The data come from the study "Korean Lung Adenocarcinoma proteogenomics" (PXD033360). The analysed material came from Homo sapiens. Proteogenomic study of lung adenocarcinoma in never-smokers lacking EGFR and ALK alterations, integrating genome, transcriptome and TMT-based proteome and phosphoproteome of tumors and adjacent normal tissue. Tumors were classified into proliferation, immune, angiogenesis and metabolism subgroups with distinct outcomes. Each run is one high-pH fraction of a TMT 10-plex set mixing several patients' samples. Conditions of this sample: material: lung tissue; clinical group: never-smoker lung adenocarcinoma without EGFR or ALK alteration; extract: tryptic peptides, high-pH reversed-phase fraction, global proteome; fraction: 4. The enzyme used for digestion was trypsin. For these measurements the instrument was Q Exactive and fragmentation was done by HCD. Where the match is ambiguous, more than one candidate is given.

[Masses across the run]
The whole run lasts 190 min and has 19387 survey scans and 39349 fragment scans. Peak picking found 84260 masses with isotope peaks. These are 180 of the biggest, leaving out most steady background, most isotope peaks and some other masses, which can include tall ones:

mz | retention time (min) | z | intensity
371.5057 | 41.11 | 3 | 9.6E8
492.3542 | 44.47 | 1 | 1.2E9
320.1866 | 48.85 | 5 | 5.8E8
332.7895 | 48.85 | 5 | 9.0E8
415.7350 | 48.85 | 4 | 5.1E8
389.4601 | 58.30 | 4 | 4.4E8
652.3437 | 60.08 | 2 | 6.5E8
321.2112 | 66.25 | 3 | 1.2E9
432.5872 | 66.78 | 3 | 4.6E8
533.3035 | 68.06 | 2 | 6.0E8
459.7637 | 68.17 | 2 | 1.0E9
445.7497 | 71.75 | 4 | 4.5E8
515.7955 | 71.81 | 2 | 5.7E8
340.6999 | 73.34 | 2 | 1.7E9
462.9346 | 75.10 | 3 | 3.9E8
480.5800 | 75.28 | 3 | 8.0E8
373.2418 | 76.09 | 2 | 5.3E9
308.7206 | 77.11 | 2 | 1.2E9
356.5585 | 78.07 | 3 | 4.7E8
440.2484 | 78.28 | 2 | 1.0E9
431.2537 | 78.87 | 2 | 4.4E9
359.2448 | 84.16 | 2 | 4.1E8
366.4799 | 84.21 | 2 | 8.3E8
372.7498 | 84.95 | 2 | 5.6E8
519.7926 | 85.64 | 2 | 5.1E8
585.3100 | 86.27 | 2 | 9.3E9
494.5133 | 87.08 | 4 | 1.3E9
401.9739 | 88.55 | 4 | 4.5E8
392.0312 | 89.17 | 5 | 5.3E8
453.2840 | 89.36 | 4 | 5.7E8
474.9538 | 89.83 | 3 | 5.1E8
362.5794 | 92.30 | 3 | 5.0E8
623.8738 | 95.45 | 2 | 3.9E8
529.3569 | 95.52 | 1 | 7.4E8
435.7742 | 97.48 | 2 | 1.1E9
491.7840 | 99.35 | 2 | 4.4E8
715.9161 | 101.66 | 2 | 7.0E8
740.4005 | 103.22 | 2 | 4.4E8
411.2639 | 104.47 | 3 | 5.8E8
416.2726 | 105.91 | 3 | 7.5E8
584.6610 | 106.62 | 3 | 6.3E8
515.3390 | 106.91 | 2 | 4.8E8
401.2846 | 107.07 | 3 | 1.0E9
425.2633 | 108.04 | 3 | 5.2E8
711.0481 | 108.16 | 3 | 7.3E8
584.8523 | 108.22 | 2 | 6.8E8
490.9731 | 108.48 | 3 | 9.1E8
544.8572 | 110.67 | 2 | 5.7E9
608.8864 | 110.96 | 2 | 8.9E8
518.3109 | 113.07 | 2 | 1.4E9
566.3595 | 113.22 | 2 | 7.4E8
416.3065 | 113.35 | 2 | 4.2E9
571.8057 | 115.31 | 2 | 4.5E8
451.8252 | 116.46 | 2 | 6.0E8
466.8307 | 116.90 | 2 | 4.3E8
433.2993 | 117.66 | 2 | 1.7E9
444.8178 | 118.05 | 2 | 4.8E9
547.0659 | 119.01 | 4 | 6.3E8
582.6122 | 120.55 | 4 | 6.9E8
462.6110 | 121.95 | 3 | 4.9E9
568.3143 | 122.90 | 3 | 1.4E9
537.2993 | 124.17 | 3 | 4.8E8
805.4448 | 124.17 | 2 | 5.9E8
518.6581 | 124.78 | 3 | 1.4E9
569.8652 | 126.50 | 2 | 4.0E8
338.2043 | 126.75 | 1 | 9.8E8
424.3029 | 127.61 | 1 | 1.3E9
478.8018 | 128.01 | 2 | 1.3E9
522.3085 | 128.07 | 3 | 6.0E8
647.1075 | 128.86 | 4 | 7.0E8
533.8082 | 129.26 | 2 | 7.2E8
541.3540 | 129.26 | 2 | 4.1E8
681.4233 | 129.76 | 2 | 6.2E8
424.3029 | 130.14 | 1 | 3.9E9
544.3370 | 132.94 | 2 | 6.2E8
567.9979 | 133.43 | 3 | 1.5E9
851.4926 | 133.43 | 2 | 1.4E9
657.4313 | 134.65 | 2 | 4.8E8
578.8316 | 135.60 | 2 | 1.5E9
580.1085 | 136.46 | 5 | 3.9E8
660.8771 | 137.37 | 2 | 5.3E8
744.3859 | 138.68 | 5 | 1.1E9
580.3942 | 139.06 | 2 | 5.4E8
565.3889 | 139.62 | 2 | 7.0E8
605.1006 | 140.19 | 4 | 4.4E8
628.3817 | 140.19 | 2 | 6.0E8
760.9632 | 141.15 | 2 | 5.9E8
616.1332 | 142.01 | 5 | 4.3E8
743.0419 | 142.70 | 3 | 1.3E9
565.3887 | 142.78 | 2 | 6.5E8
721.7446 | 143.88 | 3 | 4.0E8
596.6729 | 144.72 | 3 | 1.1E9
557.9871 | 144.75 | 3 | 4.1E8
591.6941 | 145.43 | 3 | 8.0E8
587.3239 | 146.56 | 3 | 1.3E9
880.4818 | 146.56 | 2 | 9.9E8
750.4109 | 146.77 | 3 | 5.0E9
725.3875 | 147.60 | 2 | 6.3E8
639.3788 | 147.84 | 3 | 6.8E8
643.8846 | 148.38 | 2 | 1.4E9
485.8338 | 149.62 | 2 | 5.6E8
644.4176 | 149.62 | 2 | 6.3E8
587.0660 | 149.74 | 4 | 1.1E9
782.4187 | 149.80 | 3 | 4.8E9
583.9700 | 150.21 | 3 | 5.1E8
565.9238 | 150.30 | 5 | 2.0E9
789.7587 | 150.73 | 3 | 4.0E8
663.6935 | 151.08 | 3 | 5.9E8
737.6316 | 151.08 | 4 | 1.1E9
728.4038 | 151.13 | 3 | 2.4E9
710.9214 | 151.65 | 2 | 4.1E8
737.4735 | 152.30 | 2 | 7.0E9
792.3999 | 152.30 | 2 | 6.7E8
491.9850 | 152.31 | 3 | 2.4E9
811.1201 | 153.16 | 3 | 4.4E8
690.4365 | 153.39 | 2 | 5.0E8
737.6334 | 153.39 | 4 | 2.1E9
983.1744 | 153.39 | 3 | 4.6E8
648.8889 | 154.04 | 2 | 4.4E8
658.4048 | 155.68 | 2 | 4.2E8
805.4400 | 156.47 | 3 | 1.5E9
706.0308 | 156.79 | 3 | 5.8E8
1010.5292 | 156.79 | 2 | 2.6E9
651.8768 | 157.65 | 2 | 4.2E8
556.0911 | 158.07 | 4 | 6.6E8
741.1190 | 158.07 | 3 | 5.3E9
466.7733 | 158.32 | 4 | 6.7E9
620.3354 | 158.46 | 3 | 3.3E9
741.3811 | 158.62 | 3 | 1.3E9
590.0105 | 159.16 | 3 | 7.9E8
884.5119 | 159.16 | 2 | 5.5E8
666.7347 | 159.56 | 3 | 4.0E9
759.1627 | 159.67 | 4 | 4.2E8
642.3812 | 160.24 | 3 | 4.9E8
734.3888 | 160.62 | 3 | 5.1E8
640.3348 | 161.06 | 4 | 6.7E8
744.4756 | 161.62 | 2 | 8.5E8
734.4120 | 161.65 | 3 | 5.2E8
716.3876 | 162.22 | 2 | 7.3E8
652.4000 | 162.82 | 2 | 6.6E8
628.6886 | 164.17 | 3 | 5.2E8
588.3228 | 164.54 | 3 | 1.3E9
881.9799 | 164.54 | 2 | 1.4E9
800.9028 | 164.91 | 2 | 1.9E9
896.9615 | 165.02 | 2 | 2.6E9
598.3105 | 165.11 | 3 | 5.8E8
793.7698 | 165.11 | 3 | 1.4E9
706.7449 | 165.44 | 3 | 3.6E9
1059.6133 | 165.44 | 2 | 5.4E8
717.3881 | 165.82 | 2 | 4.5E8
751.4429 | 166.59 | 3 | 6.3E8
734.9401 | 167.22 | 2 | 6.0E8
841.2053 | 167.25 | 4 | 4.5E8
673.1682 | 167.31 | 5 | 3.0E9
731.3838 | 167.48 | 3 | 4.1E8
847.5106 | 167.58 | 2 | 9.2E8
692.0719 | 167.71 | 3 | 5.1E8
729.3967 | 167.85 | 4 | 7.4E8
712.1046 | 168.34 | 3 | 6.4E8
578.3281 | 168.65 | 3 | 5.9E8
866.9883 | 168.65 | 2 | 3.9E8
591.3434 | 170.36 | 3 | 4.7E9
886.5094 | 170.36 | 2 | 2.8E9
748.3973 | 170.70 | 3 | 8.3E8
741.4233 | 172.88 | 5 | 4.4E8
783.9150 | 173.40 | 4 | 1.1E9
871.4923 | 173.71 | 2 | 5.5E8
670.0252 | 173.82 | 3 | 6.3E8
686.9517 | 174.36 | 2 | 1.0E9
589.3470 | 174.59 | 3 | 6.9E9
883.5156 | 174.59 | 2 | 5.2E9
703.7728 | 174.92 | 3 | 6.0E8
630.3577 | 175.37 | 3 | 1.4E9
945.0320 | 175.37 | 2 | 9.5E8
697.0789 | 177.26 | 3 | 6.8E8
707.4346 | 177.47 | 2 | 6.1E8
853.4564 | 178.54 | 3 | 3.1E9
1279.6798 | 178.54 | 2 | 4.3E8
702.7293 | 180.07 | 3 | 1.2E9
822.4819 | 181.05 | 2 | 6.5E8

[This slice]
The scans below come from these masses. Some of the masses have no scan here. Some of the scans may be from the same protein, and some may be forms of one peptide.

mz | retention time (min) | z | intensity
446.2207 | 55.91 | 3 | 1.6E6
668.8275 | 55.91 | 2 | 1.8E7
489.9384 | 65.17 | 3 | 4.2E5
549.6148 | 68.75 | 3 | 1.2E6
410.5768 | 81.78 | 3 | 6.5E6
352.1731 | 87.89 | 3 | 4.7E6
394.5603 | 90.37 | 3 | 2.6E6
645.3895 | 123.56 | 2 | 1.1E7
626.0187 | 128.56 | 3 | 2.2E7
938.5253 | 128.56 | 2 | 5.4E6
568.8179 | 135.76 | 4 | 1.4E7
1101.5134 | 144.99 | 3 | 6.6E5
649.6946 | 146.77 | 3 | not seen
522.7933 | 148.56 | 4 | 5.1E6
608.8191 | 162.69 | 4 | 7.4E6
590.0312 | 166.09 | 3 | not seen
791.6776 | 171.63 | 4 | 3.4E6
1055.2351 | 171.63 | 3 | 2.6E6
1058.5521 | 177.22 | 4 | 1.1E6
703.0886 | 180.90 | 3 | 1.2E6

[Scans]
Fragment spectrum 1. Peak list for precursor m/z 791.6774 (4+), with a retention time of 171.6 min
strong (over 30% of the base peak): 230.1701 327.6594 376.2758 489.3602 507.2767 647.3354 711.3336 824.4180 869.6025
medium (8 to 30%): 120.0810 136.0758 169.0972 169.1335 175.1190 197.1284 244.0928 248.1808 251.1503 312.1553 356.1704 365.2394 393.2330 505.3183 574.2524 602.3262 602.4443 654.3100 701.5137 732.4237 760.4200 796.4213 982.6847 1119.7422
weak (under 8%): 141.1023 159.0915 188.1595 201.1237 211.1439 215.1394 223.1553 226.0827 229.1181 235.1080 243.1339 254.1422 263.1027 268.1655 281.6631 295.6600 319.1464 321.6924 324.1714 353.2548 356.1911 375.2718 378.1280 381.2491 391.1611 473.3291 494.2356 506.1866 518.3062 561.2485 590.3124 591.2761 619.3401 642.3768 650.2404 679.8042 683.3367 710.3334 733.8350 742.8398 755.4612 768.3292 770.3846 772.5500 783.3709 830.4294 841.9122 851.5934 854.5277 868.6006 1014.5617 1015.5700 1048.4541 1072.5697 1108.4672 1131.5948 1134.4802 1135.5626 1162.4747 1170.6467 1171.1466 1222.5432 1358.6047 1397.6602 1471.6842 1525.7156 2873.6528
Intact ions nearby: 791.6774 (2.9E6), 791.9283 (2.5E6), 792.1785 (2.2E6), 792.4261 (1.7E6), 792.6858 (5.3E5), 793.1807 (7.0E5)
Candidates, best first:
1. (tmt)-YNM(ox)GLPVDFDQYNELHLPAVILK(tmt) (0.99)
From: Rho GTPase-activating protein 1 (ARHGAP1, Q07960)
Interpreted peaks:
- 869.6025: y6
- 711.3336: b4
- 376.2758: y1
- 489.3602: y2
- 507.2767: b2
- 824.4180: b5
- 230.1701: cleaved tag
- 647.3354: b4-64
- 602.4443: y3
- 796.4213: a5
- 169.1335: int(PV-28)
- 312.1553: int(PVD)
- 760.4200: b5-64
- 120.0810: imm. F
- 982.6847: y7
- 251.1503: int(LH)
- 393.2330: b1
- 654.3100: b3
- 136.0758: imm. Y
- 197.1284: int(PV)
- 574.2524: int(PVDFD)
- 244.0928: int(DQ)
- 701.5137: y4
- 365.2394: a1
- 1119.7422: y8
- 169.0972: int(PA)
- 263.1027: int(DF)
- 381.2491: int(LPAV)
- 268.1655: int(GLP)
- 223.1553: int(LH-28)
- 772.5500: y5
- 378.1280: int(DFD)
- 1171.1466: y18^2 13C
- 683.3367: a4
- 243.1339: int(EL)
- 590.3124: b3-64
- 235.1080: int(DF-28)
- 1135.5626: b8
- 494.2356: int(NELH)
- 141.1023: int(PA-28)
- 211.1439: int(LP)
- 215.1394: int(EL-28)
- 1525.7156: b11
- 391.1611: int(FDQ)
- 1170.6467: y18^2
- 1397.6602: b10
- 506.1866: int(DFDQ)

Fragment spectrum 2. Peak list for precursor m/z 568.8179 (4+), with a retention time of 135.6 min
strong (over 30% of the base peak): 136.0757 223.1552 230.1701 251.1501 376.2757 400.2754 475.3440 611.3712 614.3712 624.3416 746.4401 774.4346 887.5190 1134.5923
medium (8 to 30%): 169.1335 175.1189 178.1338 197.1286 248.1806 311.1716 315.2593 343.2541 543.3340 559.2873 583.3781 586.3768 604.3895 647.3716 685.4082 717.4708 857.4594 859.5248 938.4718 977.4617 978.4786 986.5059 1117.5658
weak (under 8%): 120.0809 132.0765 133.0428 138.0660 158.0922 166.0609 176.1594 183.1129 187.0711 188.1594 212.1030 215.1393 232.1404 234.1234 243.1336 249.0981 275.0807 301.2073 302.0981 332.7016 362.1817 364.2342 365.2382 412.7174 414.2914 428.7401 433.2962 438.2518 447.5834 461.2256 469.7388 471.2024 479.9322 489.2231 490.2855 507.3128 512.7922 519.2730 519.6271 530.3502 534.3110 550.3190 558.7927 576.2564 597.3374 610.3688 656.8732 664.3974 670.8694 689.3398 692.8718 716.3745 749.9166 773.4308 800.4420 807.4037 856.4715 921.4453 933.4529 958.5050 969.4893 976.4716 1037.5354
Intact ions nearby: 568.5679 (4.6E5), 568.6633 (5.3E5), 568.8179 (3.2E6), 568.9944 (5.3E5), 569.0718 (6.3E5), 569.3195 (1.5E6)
Candidates, best first:
1. (tmt)-LGPNYLHIPVNC(cam)PYRAR at M+3 (0.50)
2. something unlisted (0.50)
From: Catalase (CAT, P04040), if the peptide is right
Interpreted peaks:
- 611.3712: b4
- 774.4346: b5
- 136.0757: imm. Y
- 887.5190: b6
- 746.4401: a5
- 230.1701: cleaved tag
- 400.2754: b2
- 343.2541: b1
- 859.5248: a6
- 175.1189: y1
- 583.3781: a4
- 311.1716: int(PVN)
- 315.2593: a1
- 512.7922: b7^2
- 364.2342: int(LHI)
- 471.2024: int(PVNC(cam))
- 158.0922: y1-17
- 133.0428: imm. C(cam)

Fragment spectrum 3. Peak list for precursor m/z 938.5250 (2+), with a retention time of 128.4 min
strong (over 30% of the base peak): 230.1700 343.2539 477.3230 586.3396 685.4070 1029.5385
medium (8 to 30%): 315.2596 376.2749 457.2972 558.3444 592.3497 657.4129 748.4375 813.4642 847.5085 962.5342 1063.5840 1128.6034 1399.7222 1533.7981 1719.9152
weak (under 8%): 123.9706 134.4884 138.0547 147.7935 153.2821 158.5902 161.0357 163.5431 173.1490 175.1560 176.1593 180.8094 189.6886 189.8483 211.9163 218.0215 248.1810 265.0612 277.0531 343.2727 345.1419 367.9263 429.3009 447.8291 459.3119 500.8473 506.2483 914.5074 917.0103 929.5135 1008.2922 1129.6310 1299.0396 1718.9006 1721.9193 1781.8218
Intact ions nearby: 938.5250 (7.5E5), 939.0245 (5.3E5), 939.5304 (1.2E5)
Candidates, best first:
1. (tmt)-INEVQTDVGVDTK(tmt) (0.99)
From: Twinfilin-1 (TWF1, Q12792)
Interpreted peaks:
- 230.1700: cleaved tag
- 477.3230: y2
- 586.3396: b3
- 1029.5385: b7
- 685.4070: b4
- 343.2539: b1
- 748.4375: y5
- 376.2749: y1
- 457.2972: b2
- 558.3444: a3
- 847.5085: y6
- 315.2596: a1
- 592.3497: y3
- 813.4642: b5
- 1399.7222: b11
- 1063.5840: y8
- 1128.6034: b8
- 962.5342: y7
- 657.4129: a4
- 1533.7981: y12
- 929.5135: parent-18^2
- 459.3119: y2-18
- 914.5074: b6
- 429.3009: a2
- 345.1419: int(QTD)

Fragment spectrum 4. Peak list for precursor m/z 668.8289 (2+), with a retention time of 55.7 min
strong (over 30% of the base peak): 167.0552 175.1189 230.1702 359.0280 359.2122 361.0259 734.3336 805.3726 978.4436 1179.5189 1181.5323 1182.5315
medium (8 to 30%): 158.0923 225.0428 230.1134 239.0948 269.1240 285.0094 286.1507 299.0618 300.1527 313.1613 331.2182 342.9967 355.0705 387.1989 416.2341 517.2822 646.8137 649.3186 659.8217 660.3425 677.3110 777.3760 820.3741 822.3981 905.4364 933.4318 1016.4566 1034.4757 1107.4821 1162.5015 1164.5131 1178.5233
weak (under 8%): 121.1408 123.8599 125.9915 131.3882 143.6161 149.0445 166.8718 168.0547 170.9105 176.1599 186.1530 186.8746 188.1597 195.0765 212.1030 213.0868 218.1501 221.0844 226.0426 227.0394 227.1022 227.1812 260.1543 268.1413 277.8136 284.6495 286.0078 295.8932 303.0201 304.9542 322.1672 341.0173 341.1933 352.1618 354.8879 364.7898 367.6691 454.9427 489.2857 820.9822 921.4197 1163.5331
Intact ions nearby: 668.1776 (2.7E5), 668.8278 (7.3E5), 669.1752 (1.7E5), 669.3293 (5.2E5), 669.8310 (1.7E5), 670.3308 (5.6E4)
Candidates, best first:
1. (tmt)-EGTC(cam)GAQTQR (0.99)
From: Midkine (MDK, P21741)
Interpreted peaks:
- 175.1189: y1
- 805.3726: b6
- 734.3336: b5
- 230.1702: cleaved tag
- 978.4436: y9
- 359.2122: b1
- 331.2182: a1
- 777.3760: a6
- 933.4318: b7
- 820.3741: y7
- 677.3110: b4
- 517.2822: b3
- 1034.4757: b8
- 659.8217: parent-18^2
- 286.1507: y2-17
- 905.4364: a7
- 158.0923: y1-17
- 387.1989: y3-17
- 416.2341: b2
- 649.3186: a4
- 660.3425: y6
- 489.2857: a3
- 921.4197: y8

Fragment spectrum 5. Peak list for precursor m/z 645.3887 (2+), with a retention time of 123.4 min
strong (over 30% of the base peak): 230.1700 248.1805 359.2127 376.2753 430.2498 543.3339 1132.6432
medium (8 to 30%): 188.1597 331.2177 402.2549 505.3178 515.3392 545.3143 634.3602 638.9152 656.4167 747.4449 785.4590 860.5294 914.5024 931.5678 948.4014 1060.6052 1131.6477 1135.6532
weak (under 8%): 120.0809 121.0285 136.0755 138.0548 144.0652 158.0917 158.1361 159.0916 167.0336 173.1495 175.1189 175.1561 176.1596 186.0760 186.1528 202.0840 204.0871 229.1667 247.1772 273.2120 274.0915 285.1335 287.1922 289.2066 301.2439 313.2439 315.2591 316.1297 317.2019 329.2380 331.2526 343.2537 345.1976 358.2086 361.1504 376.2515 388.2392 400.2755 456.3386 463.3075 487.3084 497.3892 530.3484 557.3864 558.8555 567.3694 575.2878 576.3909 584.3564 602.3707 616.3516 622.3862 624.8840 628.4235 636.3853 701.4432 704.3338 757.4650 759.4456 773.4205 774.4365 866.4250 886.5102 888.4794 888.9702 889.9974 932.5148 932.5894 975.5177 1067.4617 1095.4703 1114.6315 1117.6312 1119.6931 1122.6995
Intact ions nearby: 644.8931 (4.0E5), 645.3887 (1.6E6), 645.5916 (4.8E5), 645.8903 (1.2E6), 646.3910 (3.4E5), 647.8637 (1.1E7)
Candidates, best first:
1. (tmt)-EALLEEK(tmt) (0.99)
From: BAR/IMD domain-containing adapter protein 2-like 1 (BAIAP2L1, Q9UHR4)
Interpreted peaks:
- 230.1700: cleaved tag
- 543.3339: b3
- 376.2753: y1
- 430.2498: b2
- 359.2127: b1
- 656.4167: b4
- 505.3178: y2
- 634.3602: y3
- 747.4449: y4
- 785.4590: b5
- 331.2177: a1
- 931.5678: y6
- 860.5294: y5
- 515.3392: a3
- 402.2549: a2
- 914.5024: b6
- 628.4235: a4
- 487.3084: y2-18
- 886.5102: a6
- 757.4650: a5
- 616.3516: y3-18
- 636.3853: parent-18^2

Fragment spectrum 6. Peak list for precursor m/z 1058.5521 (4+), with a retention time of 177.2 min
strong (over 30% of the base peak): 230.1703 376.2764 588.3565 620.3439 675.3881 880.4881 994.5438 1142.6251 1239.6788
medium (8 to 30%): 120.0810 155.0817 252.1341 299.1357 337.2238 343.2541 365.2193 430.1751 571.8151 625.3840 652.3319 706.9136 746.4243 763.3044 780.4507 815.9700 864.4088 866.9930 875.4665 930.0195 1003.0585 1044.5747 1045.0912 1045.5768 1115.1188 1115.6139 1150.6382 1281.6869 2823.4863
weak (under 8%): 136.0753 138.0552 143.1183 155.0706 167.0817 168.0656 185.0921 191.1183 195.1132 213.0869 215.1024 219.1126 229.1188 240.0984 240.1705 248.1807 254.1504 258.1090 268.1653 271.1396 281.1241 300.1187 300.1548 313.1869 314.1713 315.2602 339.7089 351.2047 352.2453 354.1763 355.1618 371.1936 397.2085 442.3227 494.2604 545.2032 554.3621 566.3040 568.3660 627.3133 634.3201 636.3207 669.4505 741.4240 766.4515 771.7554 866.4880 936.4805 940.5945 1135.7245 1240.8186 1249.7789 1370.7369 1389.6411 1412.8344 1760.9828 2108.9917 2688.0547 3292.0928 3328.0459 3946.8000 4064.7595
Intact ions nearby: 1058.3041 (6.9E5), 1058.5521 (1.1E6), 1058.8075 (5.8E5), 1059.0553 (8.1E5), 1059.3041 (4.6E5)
Candidates, best first:
1. (tmt)-LVLNRNPVNYFAEVEQIAFDPSNMPPGIEASPDK(tmt) at M+1 (0.75)
2. (tmt)-LVLNRNPVNYFAEVEQIAFDPSN(deam)MPPGIEASPDK(tmt) (0.25)
Deamidation and a 13C precursor both add about 1 Da.
From: Catalase (CAT, P04040)
Interpreted peaks for the leading candidate:
- 620.3439: y10^2
- 880.4881: b13^2
- 588.3565: y3
- 1239.6788: y10
- 376.2764: y1
- 994.5438: b15^2
- 675.3881: y4
- 230.1703: cleaved tag
- 1142.6251: y9
- 746.4243: y5
- 930.0195: b14^2
- 780.4507: b11^2
- 875.4665: y6
- 299.1357: int(PSN)
- 625.3840: b9^2
- 430.1751: int(PSNM)
- 815.9700: b12^2
- 706.9136: b10^2
- 1281.6869: b20^2
- 1045.5768: y8
- 343.2541: b1
- 1115.6139: b17^2 13C
- 120.0810: imm. F
- 365.2193: int(PPGI)
- 252.1341: int(PPG)
- 571.8151: y9^2
- 1115.1188: b17^2
- 155.0817: int(PG)
- 1150.6382: b18^2
- 494.2604: int(PPGIE)
- 442.3227: b2
- 229.1188: int(EV)
- 397.2085: int(PGIE)
- 315.2602: a1
- 268.1653: int(PGI)
- 240.0984: int(EQ-18)
- 1412.8344: b10
- 1135.7245: b8
- 281.1241: int(PSN-18)
- 213.0869: int(DP)
- 1370.7369: y11
- 185.0921: int(PS)
- 313.1869: int(QIA)
- 568.3660: b8^2
- 219.1126: int(FA)
- 167.0817: int(PS-18)
- 371.1936: int(EQI)
- 258.1090: int(EQ)
- 314.1713: int(IEA)
- 669.4505: b4
- 300.1187: int(DPS)
- 195.1132: int(PP)
- 191.1183: int(FA-28)
- 136.0753: imm. Y
- 300.1548: int(AEV)

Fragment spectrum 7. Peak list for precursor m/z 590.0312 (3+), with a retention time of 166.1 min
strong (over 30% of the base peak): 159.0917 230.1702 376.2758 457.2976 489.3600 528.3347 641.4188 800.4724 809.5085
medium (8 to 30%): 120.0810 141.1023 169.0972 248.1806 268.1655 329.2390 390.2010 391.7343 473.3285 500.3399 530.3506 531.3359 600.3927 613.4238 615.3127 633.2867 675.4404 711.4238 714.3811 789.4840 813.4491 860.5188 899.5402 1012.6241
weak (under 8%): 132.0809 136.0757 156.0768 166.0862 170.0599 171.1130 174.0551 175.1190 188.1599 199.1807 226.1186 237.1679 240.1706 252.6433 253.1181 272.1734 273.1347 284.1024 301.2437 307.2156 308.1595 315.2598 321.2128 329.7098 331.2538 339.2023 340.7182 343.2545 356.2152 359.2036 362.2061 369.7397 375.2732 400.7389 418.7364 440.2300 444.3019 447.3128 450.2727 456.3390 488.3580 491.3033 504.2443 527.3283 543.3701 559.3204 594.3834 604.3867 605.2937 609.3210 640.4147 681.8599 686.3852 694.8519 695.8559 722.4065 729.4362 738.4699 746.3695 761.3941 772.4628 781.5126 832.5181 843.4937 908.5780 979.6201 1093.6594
Candidates, best first:
1. (tmt)-VQAIPAVANWIK(tmt) (0.90)
From: Hematopoietic prostaglandin D synthase (HPGDS, O60760)
Interpreted peaks:
- 376.2758: y1
- 641.4188: b4
- 528.3347: b3
- 489.3600: y2
- 230.1702: cleaved tag
- 457.2976: b2
- 809.5085: b6
- 159.0917: imm. W
- 169.0972: int(PA)
- 675.4404: y3
- 500.3399: a3
- 329.2390: b1
- 268.1655: int(PAV)
- 613.4238: a4
- 789.4840: y4
- 860.5188: y5
- 141.1023: int(PA-28)
- 908.5780: b7
- 301.2437: a1
- 772.4628: y4-17
- 843.4937: y5-17
- 1093.6594: b9
- 979.6201: b8
- 738.4699: b5
- 781.5126: a6
- 339.2023: int(PAVA)
- 329.7098: y3-17^2
- 171.1130: int(AV)

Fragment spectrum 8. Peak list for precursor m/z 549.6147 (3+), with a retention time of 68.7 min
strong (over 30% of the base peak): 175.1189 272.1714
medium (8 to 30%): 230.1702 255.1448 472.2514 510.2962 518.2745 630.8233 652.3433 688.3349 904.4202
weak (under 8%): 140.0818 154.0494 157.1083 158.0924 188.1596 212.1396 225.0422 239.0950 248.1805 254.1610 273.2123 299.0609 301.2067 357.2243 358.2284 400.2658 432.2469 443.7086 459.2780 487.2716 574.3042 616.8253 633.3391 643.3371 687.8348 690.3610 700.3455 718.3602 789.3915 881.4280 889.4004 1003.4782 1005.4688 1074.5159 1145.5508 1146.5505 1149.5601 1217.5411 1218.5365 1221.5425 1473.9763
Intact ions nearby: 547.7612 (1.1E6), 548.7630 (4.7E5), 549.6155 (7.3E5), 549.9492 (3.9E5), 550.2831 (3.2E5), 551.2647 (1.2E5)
Candidates, best first:
1. (tmt)-AGESGSADTVRDPR (0.99)
From: Catalase (CAT, P04040)
Interpreted peaks:
- 272.1714: y2
- 175.1189: y1
- 688.3349: b12^2
- 904.4202: b8
- 472.2514: int(DTVR)
- 230.1702: cleaved tag
- 630.8233: b11^2
- 255.1448: y2-17
- 158.0924: y1-17
- 487.2716: b3
- 254.1610: y2-18
- 273.2123: a1
- 574.3042: b4
- 301.2067: b1
- 157.1083: y1-18
- 1005.4688: b9
- 700.3455: b6-18
- 718.3602: b6
- 358.2284: b2
- 789.3915: b7
- 690.3610: a6
- 459.2780: a3
- 357.2243: int(TVR)

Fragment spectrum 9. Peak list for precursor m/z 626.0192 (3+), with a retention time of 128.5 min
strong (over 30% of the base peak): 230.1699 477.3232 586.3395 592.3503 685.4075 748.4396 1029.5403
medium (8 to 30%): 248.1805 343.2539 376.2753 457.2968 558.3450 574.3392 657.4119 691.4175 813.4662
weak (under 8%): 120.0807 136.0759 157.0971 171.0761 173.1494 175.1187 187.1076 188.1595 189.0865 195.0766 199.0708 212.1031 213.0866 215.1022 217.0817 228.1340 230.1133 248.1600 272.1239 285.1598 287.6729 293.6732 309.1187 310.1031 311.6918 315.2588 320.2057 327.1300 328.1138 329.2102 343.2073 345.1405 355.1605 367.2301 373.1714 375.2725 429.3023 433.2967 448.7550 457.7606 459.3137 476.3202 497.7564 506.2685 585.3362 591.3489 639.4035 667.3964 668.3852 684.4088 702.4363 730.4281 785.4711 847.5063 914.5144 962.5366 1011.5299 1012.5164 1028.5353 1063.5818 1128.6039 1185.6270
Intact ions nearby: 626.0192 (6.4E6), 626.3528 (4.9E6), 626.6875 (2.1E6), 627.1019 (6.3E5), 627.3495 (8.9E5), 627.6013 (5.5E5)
The same neutral mass as scan 3, at another charge and at about the same time. The peaks in common include that scan's b8, y1, y2, y3, y5, y6, y7 and y8.
Candidates, best first:
1. (tmt)-INEVQTDVGVDTK(tmt) (0.99)
From: Twinfilin-1 (TWF1, Q12792)
Interpreted peaks:
- 586.3395: b3
- 685.4075: b4
- 477.3232: y2
- 592.3503: y3
- 748.4396: y5
- 1029.5403: b7
- 230.1699: cleaved tag
- 376.2753: y1
- 813.4662: b5
- 457.2968: b2
- 558.3450: a3
- 691.4175: y4
- 657.4119: a4
- 574.3392: y3-18
- 343.2539: b1
- 217.0817: int(TD)
- 1185.6270: b9
- 187.1076: int(DV-28)
- 847.5063: y6
- 730.4281: y5-18
- 212.1031: int(QT-18)
- 327.1300: int(QTD-18)
- 315.2588: a1
- 1012.5164: b7-17
- 345.1405: int(QTD)
- 157.0971: int(VG)
- 785.4711: a5
- 1011.5299: b7-18
- 1128.6039: b8
- 272.1239: int(DVG)
- 459.3137: y2-18
- 215.1022: int(DV)
- 1063.5818: y8
- 914.5144: b6
- 228.1340: int(VQ)
- 230.1133: int(QT)
- 287.6729: y3-18^2
- 962.5366: y7
- 668.3852: b4-17
- 373.1714: int(TDVG)
- 199.0708: int(TD-18)
- 189.0865: int(TD-28)
- 667.3964: b4-18
- 429.3023: a2

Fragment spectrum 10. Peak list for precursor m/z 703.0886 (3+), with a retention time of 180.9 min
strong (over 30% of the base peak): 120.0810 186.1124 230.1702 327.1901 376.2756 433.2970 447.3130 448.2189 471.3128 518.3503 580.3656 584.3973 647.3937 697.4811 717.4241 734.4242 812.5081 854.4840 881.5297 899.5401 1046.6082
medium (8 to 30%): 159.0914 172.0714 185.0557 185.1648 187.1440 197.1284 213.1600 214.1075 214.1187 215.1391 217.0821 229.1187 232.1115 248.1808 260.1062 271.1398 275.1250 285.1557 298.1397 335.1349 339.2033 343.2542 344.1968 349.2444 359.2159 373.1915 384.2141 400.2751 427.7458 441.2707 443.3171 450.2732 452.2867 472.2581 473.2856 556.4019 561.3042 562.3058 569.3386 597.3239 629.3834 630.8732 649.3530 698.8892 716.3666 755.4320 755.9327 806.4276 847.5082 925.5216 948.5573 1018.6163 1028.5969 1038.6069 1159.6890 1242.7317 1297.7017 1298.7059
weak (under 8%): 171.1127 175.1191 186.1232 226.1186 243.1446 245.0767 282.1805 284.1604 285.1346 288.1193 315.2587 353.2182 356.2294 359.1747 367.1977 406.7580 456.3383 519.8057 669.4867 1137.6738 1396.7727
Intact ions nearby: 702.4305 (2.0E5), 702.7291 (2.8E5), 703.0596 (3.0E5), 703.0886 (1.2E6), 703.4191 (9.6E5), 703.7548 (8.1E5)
Candidates, best first:
1. (tmt)-LGALLDSFITISEAAK(tmt) (0.99)
From: Protein CUSTOS (CUSTOS, Q96C57)
Interpreted peaks:
- 584.3973: b4
- 376.2756: y1
- 812.5081: b6
- 120.0810: imm. F
- 447.3130: y2
- 899.5401: b7
- 734.4242: y5
- 881.5297: b7-18
- 518.3503: y3
- 1046.6082: b8
- 230.1702: cleaved tag
- 471.3128: b3
- 647.3937: y4
- 697.4811: b5
- 854.4840: y14^2
- 1028.5969: b8-18
- 1242.7317: b10-18
- 187.1440: int(IT-28)
- 847.5082: y6
- 343.2542: b1
- 215.1391: int(IT)
- 1018.6163: a8
- 229.1187: int(LD)
- 948.5573: y7
- 217.0821: int(SE)
- 1159.6890: b9
- 197.1284: int(IT-18)
- 400.2751: b2
- 443.3171: a3
- 556.4019: a4
- 629.3834: y4-18
- 315.2587: a1
- 288.1193: int(SEA)
- 669.4867: a5

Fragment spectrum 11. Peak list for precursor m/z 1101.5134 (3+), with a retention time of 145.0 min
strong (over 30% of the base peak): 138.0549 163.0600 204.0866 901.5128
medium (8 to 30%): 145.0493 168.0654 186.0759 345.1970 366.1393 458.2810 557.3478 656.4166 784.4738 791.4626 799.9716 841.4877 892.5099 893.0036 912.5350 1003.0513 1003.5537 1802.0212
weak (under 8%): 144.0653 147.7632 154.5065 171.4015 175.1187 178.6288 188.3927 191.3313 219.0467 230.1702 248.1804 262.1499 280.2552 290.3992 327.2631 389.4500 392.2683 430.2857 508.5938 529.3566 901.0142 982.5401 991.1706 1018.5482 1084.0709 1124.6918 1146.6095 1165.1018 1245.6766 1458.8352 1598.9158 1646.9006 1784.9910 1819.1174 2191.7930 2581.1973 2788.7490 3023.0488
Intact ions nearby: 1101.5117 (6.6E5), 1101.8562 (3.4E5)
Candidates, best first:
1. (tmt)-DLVVQQLVN(HexNAc2Hex8)VSR at M+1 (0.90)
From: Metal transporter CNNM4 (CNNM4, Q6P4Q7)
Interpreted peaks:
- 901.5128: Y1^2
- 138.0549: ox HexNAc fragment
- 204.0866: ox HexNAc
- 168.0654: ox HexNAc-2H2O
- 186.0759: ox HexNAc-H2O
- 557.3478: b3
- 656.4166: b4
- 1003.5537: Y2^2 13C
- 1802.0212: Y1
- 458.2810: b2
- 345.1970: b1
- 799.9716: Y0^2
- 366.1393: ox HexHexNAc
- 1003.0513: Y2^2
- 912.5350: b6
- 784.4738: b5
- 430.2857: a2
- 1084.0709: Y3^2
- 144.0653: ox HexNAc fragment
- 230.1702: cleaved tag
- 1165.1018: Y4^2
- 1124.6918: b8
- 175.1187: y1
- 262.1499: y2
- 529.3566: a3

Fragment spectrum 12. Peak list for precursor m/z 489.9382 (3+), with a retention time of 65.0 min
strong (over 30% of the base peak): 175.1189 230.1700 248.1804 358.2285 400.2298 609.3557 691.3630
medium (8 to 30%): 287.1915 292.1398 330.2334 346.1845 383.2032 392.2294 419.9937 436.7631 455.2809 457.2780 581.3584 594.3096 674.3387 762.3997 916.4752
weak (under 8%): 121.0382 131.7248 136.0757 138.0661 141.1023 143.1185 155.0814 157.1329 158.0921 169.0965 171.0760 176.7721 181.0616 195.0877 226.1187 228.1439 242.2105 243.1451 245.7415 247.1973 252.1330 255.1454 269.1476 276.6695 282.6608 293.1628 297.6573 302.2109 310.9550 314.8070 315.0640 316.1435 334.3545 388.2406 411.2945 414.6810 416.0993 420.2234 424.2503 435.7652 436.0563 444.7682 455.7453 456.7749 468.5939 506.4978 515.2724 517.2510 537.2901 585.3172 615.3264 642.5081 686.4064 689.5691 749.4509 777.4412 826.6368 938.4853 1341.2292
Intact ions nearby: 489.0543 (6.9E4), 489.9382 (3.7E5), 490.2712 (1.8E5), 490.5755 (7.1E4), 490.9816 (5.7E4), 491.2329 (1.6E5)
Candidates, best first:
1. (tmt)-GAPPGPAPGHPQR (0.99)
From: Butyrophilin-like protein 9 (BTNL9, Q6UXG8)
Interpreted peaks:
- 609.3557: b5
- 358.2285: b2
- 691.3630: y6
- 400.2298: y3
- 230.1700: cleaved tag
- 175.1189: y1
- 330.2334: a2
- 594.3096: y5
- 455.2809: b3
- 762.3997: y7
- 346.1845: y6^2
- 916.4752: y9
- 287.1915: b1
- 292.1398: int(PGH)
- 383.2032: y3-17
- 581.3584: a5
- 674.3387: y6-17
- 269.1476: y4^2
- 158.0921: y1-17
- 537.2901: y4
- 141.1023: int(AP-28)
- 749.4509: a7
- 226.1187: int(PQ)
- 420.2234: int(PPGPA)
- 517.2510: int(PGHPQ)
- 195.0877: int(GH)
- 777.4412: b7
- 169.0965: int(AP)
- 297.6573: y5^2
- 155.0814: int(PG)
- 252.1330: int(PPG)

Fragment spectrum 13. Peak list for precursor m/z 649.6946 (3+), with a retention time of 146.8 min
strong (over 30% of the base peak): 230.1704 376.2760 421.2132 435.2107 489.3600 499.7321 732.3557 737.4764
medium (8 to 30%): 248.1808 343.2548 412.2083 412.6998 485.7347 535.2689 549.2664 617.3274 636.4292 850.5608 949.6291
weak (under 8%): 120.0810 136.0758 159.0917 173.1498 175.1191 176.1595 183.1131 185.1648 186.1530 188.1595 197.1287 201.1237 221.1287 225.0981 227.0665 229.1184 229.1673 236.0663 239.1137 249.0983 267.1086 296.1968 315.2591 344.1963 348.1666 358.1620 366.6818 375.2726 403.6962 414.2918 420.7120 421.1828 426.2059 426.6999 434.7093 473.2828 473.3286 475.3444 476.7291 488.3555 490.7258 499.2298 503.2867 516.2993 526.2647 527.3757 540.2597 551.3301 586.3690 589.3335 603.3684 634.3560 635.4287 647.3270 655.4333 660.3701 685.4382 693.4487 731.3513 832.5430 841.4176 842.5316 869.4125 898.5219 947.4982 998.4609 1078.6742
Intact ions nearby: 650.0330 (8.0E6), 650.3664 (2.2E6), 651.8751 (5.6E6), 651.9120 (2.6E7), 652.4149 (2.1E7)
Candidates, best first:
1. (tmt)-LC(cam)NDHEVLTFIK(tmt) (0.99)
From: Heterogeneous nuclear ribonucleoprotein L-like (HNRNPLL, Q8WVV9)
Interpreted peaks:
- 732.3557: b4
- 499.7321: b6^2
- 435.2107: b5^2
- 376.2760: y1
- 230.1704: cleaved tag
- 737.4764: y4
- 489.3600: y2
- 636.4292: y3
- 549.2664: b7^2
- 850.5608: y5
- 343.2548: b1
- 617.3274: b3
- 949.6291: y6
- 869.4125: b5
- 490.7258: b6-18^2
- 503.2867: b2
- 426.2059: b5-18^2
- 120.0810: imm. F
- 315.2591: a1
- 998.4609: b6
- 647.3270: b9-18^2
- 249.0983: int(HE-18)
- 201.1237: int(EV-28)
- 426.6999: b5-17^2
- 267.1086: int(HE)
- 832.5430: y5-18
- 239.1137: int(HE-28)
- 589.3335: a3
- 1078.6742: y7
- 540.2597: b7-18^2
- 841.4176: a5
- 229.1184: int(EV)

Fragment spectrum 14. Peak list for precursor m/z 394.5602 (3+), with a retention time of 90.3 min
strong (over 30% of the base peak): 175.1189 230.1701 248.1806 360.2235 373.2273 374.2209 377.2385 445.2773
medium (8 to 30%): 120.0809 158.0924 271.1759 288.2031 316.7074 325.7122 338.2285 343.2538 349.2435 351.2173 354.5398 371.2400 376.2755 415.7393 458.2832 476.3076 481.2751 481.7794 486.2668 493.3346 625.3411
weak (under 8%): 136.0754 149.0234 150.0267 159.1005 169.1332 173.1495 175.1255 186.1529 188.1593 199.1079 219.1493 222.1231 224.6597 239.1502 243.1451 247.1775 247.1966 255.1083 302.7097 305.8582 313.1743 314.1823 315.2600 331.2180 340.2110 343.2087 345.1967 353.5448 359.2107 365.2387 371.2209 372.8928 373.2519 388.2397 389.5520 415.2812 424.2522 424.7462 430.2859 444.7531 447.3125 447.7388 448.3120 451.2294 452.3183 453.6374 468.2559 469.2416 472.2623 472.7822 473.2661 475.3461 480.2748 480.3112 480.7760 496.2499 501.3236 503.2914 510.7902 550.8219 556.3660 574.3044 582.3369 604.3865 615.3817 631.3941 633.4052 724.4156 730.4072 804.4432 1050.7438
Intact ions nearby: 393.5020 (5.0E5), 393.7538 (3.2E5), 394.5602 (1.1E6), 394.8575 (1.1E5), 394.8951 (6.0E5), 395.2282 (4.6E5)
Candidates, best first:
1. (tmt)-FVRDM(ox)IR (0.98)
From: Large ribosomal subunit protein eL36 (RPL36, Q9Y3U8)
Interpreted peaks:
- 373.2273: parent-64^3
- 230.1701: cleaved tag
- 175.1189: y1
- 377.2385: b1
- 374.2209: b4^2
- 371.2400: y3-64
- 486.2668: y4-64
- 476.3076: b2
- 288.2031: y2
- 349.2435: a1
- 120.0809: imm. F
- 158.0924: y1-17
- 316.7074: b3^2
- 271.1759: y2-17
- 730.4072: b4-17
- 448.3120: a2
- 615.3817: b3-17
- 447.7388: b5^2

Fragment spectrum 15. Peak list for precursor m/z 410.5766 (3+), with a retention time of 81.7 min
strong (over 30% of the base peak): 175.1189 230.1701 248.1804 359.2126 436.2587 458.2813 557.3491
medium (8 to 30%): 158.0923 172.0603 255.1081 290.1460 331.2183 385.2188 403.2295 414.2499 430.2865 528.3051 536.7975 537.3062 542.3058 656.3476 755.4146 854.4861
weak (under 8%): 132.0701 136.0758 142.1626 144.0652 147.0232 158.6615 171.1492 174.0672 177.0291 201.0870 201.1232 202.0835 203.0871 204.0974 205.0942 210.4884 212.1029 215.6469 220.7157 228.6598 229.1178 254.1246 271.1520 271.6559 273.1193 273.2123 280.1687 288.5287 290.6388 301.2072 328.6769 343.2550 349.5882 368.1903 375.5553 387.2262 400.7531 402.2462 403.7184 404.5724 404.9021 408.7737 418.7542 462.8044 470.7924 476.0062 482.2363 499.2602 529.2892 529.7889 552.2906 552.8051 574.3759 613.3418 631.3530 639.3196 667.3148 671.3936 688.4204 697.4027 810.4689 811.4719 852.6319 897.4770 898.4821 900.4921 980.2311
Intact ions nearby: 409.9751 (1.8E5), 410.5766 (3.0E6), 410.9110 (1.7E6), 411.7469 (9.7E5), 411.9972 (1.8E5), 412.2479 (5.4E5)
Candidates, best first:
1. (tmt)-EVVNRLDR (0.99)
From: High mobility group protein 20A (HMG20A, Q9NP66)
Interpreted peaks:
- 458.2813: b2
- 175.1189: y1
- 359.2126: b1
- 230.1701: cleaved tag
- 557.3491: b3
- 436.2587: y7^2
- 403.2295: y3
- 656.3476: y5-17
- 528.3051: b7^2
- 290.1460: y2
- 430.2865: a2
- 755.4146: y6-17
- 331.2183: a1
- 385.2188: y3-18
- 158.0923: y1-17
- 414.2499: b5^2
- 854.4861: y7-17
- 542.3058: y4-17
- 328.6769: y5-17^2
- 201.1232: int(LD-28)
- 671.3936: b4
- 280.1687: y4^2
- 470.7924: b6^2
- 810.4689: b5-17
- 404.9021: parent-17^3
- 404.5724: parent-18^3
- 499.2602: int(NRLD)
- 273.1193: y2-17
- 229.1178: int(LD)
- 271.6559: y4-17^2
- 271.1520: int(NR)

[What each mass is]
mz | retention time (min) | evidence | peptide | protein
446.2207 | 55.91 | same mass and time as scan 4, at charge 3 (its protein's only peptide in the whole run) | (tmt)-EGTC(cam)GAQTQR | MDK (rests on one peptide)
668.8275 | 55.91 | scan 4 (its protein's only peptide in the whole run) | (tmt)-EGTC(cam)GAQTQR | MDK (rests on one peptide)
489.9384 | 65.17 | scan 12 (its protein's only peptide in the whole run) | (tmt)-GAPPGPAPGHPQR | BTNL9 (rests on one peptide)
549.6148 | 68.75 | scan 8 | (tmt)-AGESGSADTVRDPR | CAT
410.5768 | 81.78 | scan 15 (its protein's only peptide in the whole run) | (tmt)-EVVNRLDR | HMG20A (rests on one peptide)
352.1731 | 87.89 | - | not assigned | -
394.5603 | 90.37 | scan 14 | (tmt)-FVRDM(ox)IR | RPL36
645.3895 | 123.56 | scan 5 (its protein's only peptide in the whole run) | (tmt)-EALLEEK(tmt) | BAIAP2L1 (rests on one peptide)
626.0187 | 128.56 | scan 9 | (tmt)-INEVQTDVGVDTK(tmt) | TWF1
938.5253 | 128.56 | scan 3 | (tmt)-INEVQTDVGVDTK(tmt) | TWF1
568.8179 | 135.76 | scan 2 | (tmt)-LGPNYLHIPVNC(cam)PYRAR at M+3 (only a guess) | CAT, if the peptide is right
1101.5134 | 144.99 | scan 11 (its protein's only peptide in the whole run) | (tmt)-DLVVQQLVN(HexNAc2Hex8)VSR at M+1 | CNNM4 (rests on one peptide)
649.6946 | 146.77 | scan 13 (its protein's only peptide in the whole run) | (tmt)-LC(cam)NDHEVLTFIK(tmt) | HNRNPLL (rests on one peptide)
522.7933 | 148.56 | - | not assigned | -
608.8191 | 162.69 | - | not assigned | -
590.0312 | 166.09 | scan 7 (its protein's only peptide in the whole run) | (tmt)-VQAIPAVANWIK(tmt) | HPGDS (rests on one peptide)
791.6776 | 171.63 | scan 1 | (tmt)-YNM(ox)GLPVDFDQYNELHLPAVILK(tmt) | ARHGAP1
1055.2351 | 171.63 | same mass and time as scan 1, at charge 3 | (tmt)-YNM(ox)GLPVDFDQYNELHLPAVILK(tmt) | ARHGAP1
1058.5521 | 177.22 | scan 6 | (tmt)-LVLNRNPVNYFAEVEQIAFDPSNMPPGIEASPDK(tmt) at M+1 (uncertain) | CAT
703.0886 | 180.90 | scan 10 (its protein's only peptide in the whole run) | (tmt)-LGALLDSFITISEAAK(tmt) | CUSTOS (rests on one peptide)

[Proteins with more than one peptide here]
- Scans 6 and 8: 2 peptides of Catalase (CAT, P04040). These scans cover residues 117-130 and 316-349 of its 527 residues. Scan 2 may belong here too.